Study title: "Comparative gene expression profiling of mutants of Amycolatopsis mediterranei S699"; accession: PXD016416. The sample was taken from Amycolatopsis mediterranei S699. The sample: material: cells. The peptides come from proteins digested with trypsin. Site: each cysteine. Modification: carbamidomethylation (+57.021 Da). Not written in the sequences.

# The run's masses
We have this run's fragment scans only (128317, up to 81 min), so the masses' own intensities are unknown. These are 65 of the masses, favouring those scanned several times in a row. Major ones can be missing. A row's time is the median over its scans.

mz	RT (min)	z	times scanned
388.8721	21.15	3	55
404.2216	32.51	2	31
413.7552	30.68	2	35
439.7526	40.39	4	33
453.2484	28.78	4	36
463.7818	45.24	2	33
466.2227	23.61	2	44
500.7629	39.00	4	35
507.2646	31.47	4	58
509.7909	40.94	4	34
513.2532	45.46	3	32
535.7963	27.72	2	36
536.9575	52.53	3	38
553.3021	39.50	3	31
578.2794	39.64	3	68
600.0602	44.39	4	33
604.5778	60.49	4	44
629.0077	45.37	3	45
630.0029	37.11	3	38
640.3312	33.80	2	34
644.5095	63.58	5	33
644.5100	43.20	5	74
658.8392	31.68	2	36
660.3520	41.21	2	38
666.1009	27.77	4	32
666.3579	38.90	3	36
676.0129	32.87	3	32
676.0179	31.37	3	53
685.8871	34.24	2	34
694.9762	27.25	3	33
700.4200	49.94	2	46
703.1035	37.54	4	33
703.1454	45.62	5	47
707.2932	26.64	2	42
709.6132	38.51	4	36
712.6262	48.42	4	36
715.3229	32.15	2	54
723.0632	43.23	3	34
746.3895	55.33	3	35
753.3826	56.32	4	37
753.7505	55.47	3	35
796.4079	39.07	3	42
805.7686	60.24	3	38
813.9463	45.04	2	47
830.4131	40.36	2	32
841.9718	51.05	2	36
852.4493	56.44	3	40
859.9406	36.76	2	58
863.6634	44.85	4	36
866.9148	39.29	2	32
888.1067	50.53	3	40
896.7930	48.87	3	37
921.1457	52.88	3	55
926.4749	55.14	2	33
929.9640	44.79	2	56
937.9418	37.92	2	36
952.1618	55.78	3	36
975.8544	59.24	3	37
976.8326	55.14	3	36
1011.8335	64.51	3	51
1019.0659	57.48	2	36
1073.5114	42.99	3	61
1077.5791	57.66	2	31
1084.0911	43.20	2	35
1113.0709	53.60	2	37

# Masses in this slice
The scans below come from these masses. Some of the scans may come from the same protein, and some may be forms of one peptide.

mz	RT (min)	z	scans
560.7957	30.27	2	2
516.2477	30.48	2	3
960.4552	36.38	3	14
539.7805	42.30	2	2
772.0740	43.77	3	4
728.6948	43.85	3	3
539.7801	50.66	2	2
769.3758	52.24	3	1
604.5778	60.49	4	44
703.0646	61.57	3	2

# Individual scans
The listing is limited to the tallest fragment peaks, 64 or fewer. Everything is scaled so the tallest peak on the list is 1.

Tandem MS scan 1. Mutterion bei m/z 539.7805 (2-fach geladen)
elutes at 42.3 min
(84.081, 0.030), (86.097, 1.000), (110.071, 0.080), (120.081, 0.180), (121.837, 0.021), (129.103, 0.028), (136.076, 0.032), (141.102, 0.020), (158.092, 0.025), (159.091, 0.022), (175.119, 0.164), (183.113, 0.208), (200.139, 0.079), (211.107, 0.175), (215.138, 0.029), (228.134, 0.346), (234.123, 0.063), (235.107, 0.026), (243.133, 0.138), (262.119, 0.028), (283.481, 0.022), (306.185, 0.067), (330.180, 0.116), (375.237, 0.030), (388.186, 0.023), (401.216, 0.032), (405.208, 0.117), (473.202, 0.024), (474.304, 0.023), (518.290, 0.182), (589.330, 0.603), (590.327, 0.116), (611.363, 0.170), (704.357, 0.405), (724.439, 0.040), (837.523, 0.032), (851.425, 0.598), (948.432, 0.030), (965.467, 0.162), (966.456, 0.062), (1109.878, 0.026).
Annotation: 175.119: y_1 +R, 405.208: y_3 +TE, 518.290: y_4 +L, 589.330: y_5 +A, 704.357: y_6 +D, 851.425: y_7 +F, 965.467: y_8 +N, 228.134: b_2 +LN, 158.092: y_1-NH3, 388.186: y_3-NH3, 948.432: y_8-NH3, 211.107: b_2-NH3, 473.202: b_4-NH3, 200.139: a_2, 215.138: internal LT, 234.123: internal NF-CO, 262.119: internal NF, 86.097: imm. L/I, 120.081: imm. F
ID: LNFDALTER
Reliability: very strong
Source protein: DNA ligase (ATP) (ligC, A0A9R0NV44)

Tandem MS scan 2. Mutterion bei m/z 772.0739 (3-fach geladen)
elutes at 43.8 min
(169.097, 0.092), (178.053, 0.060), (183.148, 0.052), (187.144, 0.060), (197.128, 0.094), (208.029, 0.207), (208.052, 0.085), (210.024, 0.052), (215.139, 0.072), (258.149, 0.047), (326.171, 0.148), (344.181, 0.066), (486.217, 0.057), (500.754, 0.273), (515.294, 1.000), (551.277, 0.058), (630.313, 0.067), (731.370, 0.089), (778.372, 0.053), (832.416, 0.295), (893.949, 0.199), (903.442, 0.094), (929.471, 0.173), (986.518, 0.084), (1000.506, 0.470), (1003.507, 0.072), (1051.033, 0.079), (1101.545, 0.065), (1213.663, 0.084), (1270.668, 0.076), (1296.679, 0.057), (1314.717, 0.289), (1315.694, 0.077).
Annotation: 515.294: y_5, 258.149: y_5^2+, 630.313: y_6 +D, 731.370: y_7 +T, 832.416: y_8 +T, 903.442: y_9 +A, 1000.506: y_10 +P, 500.754: y_10^2+, 1101.545: y_11 +T, 551.277: y_11^2+, 893.949: y_17^2+, 929.471: y_18^2+ +A, 215.139: b_2 +LT, 344.181: b_3 +E, 1003.507: b_9, 1213.663: b_11 +PL, 1314.717: b_12 +T, 197.128: b_2-H2O, 326.171: b_3-H2O, 1296.679: b_12-H2O, 187.144: a_2, 169.097: internal PA, 486.217: internal PATTD
ID: LTELAGDRFPLTPATTDPATAR
Reliability: very strong
Source protein: DNA ligase (ATP) (ligC, A0A9R0NV44)

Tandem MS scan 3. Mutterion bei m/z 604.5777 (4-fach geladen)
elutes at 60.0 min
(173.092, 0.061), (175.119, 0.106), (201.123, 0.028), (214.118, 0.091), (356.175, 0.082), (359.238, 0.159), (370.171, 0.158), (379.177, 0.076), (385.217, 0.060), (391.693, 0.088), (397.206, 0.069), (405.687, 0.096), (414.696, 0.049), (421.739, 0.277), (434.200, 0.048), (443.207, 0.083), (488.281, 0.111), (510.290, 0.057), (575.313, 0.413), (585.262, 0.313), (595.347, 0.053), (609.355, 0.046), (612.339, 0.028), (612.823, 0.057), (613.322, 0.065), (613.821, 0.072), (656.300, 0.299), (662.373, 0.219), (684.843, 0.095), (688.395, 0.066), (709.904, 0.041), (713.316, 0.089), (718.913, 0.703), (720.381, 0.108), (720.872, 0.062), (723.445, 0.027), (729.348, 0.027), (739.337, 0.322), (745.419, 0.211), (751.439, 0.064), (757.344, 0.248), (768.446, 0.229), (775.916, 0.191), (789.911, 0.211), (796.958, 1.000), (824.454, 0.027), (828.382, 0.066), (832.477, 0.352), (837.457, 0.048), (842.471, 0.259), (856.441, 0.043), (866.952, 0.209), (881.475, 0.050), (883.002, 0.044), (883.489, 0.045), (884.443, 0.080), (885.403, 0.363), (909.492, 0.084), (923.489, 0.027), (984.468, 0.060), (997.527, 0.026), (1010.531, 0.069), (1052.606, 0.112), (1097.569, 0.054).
Annotation: none made
ID: unknown

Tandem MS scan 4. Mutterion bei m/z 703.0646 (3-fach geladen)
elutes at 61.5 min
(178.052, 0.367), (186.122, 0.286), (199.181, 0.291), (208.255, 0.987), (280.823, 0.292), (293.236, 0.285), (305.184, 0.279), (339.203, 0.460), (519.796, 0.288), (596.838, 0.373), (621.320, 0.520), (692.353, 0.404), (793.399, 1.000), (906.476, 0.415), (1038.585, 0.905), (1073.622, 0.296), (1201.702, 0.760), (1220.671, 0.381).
Annotation: 305.184: y_3 +GTK, 621.320: y_7, 692.353: y_8 +A, 793.399: y_9 +T, 906.476: y_10 +L, 1073.622: b_10, 1201.702: b_12 +GA, 199.181: a_2
ID: LLLTHPGVEIGALTAASSAGTK
Reliability: strong
Source protein: N-acetyl-gamma-glutamyl-phosphate reductase (argC, A0A9R0P1Q0)

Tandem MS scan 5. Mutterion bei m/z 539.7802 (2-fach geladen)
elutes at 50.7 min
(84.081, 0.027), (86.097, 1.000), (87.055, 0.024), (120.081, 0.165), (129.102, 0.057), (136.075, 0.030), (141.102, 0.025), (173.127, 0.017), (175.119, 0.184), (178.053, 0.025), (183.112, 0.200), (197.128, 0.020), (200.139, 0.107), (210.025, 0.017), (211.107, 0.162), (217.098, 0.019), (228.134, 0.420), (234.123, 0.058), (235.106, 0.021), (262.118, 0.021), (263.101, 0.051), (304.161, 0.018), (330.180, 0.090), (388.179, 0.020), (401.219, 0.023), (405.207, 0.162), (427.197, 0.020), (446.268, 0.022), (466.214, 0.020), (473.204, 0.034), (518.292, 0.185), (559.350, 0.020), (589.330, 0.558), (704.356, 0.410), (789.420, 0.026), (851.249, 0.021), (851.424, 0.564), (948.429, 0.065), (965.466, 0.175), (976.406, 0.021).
The same precursor as scan 1, but 8 min later. Shared peaks include that scan's b_2, y_1, y_3, y_4, y_5, y_6, y_7 and y_8.
Annotation: 175.119: y_1 +R, 304.161: y_2 +E, 405.207: y_3 +T, 518.292: y_4 +L, 589.330: y_5 +A, 704.356: y_6 +D, 851.424: y_7 +F, 965.466: y_8 +N, 228.134: b_2 +LN, 388.179: y_3-NH3, 211.107: b_2-NH3, 473.204: b_4-NH3, 200.139: a_2, 234.123: internal NF-CO, 235.106: internal FD-CO, 262.118: internal NF, 263.101: internal FD, 86.097: imm. L/I, 87.055: imm. N, 120.081: imm. F
ID: LNFDALTER
Reliability: very strong
Source protein: DNA ligase (ATP) (ligC, A0A9R0NV44)

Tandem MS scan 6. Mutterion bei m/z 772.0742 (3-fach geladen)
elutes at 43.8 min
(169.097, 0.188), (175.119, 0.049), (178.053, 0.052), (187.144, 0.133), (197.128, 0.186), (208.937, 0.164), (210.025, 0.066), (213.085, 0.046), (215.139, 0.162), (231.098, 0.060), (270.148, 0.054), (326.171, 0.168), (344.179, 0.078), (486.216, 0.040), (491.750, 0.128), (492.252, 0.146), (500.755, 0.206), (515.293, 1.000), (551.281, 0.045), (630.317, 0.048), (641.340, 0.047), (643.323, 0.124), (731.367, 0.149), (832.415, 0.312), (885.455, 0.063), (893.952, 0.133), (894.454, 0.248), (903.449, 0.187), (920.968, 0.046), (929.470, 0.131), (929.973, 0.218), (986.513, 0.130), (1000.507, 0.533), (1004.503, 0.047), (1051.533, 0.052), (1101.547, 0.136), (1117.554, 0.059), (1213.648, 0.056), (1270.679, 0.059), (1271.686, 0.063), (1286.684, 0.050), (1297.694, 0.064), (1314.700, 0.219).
Same precursor as scan 2 and at about the same time. Recurring here: that scan's y_8, y_9, y_10, y_10^2+, y_11, y_11^2+, y_17^2+ and y_18^2+.
Annotation: 175.119: y_1 +R, 515.293: y_5, 630.317: y_6 +D, 731.367: y_7 +T, 832.415: y_8 +T, 903.449: y_9 +A, 1000.507: y_10 +P, 500.755: y_10^2+, 1101.547: y_11 +T, 551.281: y_11^2+, 893.952: y_17^2+, 929.470: y_18^2+ +A, 215.139: b_2 +LT, 344.179: b_3 +E, 1213.648: b_11, 1314.700: b_12 +T, 491.750: y_10-H2O^2+, 920.968: y_18-NH3^2+, 197.128: b_2-H2O, 326.171: b_3-H2O, 187.144: a_2, 169.097: internal PA, 213.085: internal DP, 231.098: internal TE, 486.216: internal PATTD, 492.252: y_10-H2O^2+ isotope, 894.454: y_17^2+ isotope, 929.973: y_18^2+ isotope
ID: LTELAGDRFPLTPATTDPATAR
Reliability: very strong
Source protein: DNA ligase (ATP) (ligC, A0A9R0NV44)

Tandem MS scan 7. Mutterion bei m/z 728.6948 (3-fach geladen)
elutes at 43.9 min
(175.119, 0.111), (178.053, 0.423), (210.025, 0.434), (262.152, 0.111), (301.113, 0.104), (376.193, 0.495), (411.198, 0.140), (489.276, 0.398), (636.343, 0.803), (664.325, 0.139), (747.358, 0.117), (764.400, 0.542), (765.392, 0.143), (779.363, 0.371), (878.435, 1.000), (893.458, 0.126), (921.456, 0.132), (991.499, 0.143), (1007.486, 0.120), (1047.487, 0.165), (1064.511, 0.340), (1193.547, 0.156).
Annotation: none made
ID: no peptide assigned

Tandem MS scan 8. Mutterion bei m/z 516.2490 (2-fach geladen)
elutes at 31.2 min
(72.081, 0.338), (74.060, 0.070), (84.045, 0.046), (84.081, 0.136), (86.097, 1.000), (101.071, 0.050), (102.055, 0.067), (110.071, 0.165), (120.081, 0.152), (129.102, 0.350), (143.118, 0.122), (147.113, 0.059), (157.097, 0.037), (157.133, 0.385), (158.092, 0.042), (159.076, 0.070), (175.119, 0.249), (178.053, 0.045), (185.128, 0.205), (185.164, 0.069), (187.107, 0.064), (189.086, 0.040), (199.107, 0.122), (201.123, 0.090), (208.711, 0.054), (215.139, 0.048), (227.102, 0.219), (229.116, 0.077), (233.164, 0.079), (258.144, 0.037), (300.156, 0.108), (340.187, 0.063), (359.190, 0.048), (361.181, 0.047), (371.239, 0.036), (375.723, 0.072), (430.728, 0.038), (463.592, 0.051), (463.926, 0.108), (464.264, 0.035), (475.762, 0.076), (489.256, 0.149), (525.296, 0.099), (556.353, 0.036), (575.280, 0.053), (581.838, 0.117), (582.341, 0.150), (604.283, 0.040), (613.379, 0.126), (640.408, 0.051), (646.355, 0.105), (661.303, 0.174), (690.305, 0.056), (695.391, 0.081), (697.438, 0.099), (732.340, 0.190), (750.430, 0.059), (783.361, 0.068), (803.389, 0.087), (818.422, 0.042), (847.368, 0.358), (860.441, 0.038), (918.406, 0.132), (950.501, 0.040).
Annotation: 175.119: y_1 +R, 489.256: y_3 +WQ, 604.283: y_4 +D, 661.303: y_5 +G, 732.340: y_6 +A, 847.368: y_7 +D, 918.406: y_8 +A, 185.128: b_2 +LA, 300.156: b_3 +D, 158.092: y_1-NH3, 157.133: a_2, 84.045: imm. Q-NH3, 86.097: imm. L/I, 101.071: imm. Q
ID: LADAGDWQR
Reliability: very strong
Source protein: N-acetyl-gamma-glutamyl-phosphate reductase (argC, A0A9R0P1Q0)
Likely co-fragmented peptide: VELDVDGER, charge 2, m/z 516.25; its peaks: 229.116: b_2, 361.181: y_3, 575.280: y_5, 690.305: y_6, 803.389: y_7

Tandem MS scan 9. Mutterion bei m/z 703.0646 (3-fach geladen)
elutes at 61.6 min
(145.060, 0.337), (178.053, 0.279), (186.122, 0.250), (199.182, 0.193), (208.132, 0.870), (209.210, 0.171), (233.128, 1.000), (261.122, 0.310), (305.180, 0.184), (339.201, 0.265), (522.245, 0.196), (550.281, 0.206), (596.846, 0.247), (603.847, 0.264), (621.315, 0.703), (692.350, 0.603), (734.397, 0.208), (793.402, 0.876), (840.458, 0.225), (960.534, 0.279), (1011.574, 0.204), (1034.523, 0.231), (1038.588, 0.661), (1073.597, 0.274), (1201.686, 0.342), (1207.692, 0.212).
The same precursor as scan 4 and at about the same time. Recurring here: scan 4's b_12, y_3, y_7, y_8 and y_9.
Annotation: 305.180: y_3 +GTK, 550.281: y_6 +SSA, 621.315: y_7 +A, 692.350: y_8 +A, 793.402: y_9 +T, 1034.523: y_12 +GAL, 960.534: b_9, 1201.686: b_12 +IGA, 199.182: a_2
ID: LLLTHPGVEIGALTAASSAGTK
Reliability: strong
Source protein: N-acetyl-gamma-glutamyl-phosphate reductase (argC, A0A9R0P1Q0)

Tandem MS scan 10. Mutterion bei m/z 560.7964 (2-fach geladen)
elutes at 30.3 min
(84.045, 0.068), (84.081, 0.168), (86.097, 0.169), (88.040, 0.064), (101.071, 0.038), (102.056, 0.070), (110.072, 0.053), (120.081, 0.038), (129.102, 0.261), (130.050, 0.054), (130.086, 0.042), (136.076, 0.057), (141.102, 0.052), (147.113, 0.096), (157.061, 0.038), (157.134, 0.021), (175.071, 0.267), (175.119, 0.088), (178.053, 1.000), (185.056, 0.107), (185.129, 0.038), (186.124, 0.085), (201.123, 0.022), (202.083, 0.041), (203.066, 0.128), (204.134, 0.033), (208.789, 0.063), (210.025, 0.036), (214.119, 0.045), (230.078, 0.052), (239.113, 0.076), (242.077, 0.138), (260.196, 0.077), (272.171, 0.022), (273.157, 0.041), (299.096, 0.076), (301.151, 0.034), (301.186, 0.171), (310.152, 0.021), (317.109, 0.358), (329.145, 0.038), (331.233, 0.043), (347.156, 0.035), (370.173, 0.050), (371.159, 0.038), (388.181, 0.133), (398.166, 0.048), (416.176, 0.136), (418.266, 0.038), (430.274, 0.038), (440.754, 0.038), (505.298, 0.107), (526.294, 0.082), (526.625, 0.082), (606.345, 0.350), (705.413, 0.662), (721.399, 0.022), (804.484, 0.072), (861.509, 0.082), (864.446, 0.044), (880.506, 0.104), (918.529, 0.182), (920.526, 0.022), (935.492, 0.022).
Annotation: 147.113: y_1 +K, 260.196: y_2 +L, 331.233: y_3 +A, 418.266: y_4 +S, 505.298: y_5 +S, 606.345: y_6 +T, 705.413: y_7 +V, 804.484: y_8 +V, 861.509: y_9 +G, 918.529: y_10 +G, 203.066: b_2 +DS, 317.109: b_4 +GG, 416.176: b_5 +V, 129.102: y_1-H2O, 130.086: y_1-NH3, 185.056: b_2-H2O, 242.077: b_3-H2O, 299.096: b_4-H2O, 398.166: b_5-H2O, 88.040: a_1, 175.071: a_2, 388.181: a_5, 157.134: internal AL-CO, 185.129: internal AL, 201.123: internal VT, 202.083: internal SGG, 214.119: internal GGV, 301.151: internal SGGV, 347.156: internal TSSA, 84.081: imm. K-NH3, 86.097: imm. L/I
ID: DSGGVVTSSALK
Reliability: very strong
Source protein: Gluconokinase (RAM_05905, A0A9R0U6K4)

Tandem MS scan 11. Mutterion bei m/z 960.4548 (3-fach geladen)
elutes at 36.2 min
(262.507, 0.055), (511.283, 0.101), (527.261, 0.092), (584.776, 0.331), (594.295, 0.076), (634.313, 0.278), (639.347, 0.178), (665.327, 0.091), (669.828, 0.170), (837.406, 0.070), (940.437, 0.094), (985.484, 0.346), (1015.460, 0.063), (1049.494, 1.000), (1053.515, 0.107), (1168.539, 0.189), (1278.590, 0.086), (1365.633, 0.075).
Annotation: none made
ID: unassigned

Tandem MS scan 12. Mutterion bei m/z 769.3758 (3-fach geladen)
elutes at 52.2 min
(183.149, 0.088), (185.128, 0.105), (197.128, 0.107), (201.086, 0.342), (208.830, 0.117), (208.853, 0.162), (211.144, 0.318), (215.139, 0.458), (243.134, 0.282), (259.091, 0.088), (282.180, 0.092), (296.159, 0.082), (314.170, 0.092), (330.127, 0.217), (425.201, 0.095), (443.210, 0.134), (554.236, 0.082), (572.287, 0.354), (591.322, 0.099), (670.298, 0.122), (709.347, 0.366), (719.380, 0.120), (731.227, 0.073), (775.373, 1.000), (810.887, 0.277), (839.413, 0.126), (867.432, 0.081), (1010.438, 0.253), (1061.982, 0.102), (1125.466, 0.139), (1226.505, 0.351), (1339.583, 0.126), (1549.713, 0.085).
Annotation: 572.287: y_5, 709.347: y_6 +H, 1010.438: y_9 +GED, 1125.466: y_10 +D, 1226.505: y_11 +T, 1339.583: y_12 +I, 670.298: y_12^2+, 1549.713: y_14 +PL, 775.373: y_14^2+, 810.887: y_15^2+ +A, 867.432: y_16^2+ +L, 243.134: b_2 +EL, 314.170: b_3 +A, 443.210: b_4 +E, 296.159: b_3-H2O, 425.201: b_4-H2O, 554.236: b_5-H2O, 215.139: a_2, 183.149: internal PL-CO, 185.128: internal LA, 201.086: internal AE, 211.144: internal PL, 259.091: internal EE, 282.180: internal LAP, 330.127: internal AEE
ID: ELAEELAPLITDGEDHPWGGR at M+1
Reliability: very strong
Source protein: DNA ligase (ATP) (ligC, A0A9R0NV44)

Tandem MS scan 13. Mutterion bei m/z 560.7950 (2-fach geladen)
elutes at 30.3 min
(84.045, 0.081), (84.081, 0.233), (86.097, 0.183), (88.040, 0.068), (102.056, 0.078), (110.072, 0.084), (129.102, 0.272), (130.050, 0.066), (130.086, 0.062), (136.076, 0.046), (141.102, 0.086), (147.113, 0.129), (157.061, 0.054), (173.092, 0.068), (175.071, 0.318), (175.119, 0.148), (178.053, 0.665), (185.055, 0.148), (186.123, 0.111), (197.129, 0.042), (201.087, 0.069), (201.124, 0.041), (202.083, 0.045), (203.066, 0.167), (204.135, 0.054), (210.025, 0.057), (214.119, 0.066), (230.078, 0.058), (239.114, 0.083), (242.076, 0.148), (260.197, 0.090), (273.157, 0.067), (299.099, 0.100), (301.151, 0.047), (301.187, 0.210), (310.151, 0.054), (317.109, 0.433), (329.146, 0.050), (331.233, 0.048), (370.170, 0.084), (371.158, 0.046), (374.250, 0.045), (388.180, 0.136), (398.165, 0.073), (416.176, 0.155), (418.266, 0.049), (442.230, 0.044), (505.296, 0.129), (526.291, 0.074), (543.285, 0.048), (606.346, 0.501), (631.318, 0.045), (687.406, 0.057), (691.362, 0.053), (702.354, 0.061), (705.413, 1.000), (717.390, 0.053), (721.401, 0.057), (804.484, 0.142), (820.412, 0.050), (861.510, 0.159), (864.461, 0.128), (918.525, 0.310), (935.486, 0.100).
Same precursor as scan 10 and at about the same time. The peaks in common include that scan's y_3, y_4, y_5, y_6, y_7, y_8, y_9 and y_10.
Annotation: 147.113: y_1 +K, 260.197: y_2 +L, 331.233: y_3 +A, 418.266: y_4 +S, 505.296: y_5 +S, 606.346: y_6 +T, 705.413: y_7 +V, 804.484: y_8 +V, 861.510: y_9 +G, 918.525: y_10 +G, 203.066: b_2 +DS, 317.109: b_4 +GG, 416.176: b_5 +V, 129.102: y_1-H2O, 130.086: y_1-NH3, 687.406: y_7-H2O, 185.055: b_2-H2O, 242.076: b_3-H2O, 299.099: b_4-H2O, 398.165: b_5-H2O, 88.040: a_1, 175.071: a_2, 388.180: a_5, 201.124: internal VT, 202.083: internal SGG, 214.119: internal GGV, 301.151: internal SGGV, 84.081: imm. K-NH3, 86.097: imm. L/I
ID: DSGGVVTSSALK
Reliability: very strong
Source protein: Gluconokinase (RAM_05905, A0A9R0U6K4)

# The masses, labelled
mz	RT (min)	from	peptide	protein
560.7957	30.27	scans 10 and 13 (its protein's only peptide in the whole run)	DSGGVVTSSALK	Gluconokinase (A0A9R0U6K4) (rests on one peptide)
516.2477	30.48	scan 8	LADAGDWQR	argC
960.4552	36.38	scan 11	unassigned	-
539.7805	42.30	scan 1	LNFDALTER	ligC
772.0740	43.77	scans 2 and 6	LTELAGDRFPLTPATTDPATAR	ligC
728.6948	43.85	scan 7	unassigned	-
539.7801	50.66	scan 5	LNFDALTER	ligC
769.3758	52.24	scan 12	ELAEELAPLITDGEDHPWGGR at M+1	ligC
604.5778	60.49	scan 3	unassigned	-
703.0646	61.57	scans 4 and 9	LLLTHPGVEIGALTAASSAGTK	argC

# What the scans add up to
- Scans 1, 2, 5, 6 and 12: 3 peptides of DNA ligase (ATP) (ligC, A0A9R0NV44). These scans cover residues 89-97, 141-162 and 250-270 of its 359 residues.
- Scans 4, 8 and 9: 2 peptides of N-acetyl-gamma-glutamyl-phosphate reductase (argC, A0A9R0P1Q0). These scans cover residues 21-42 and 103-111 of its 342 residues.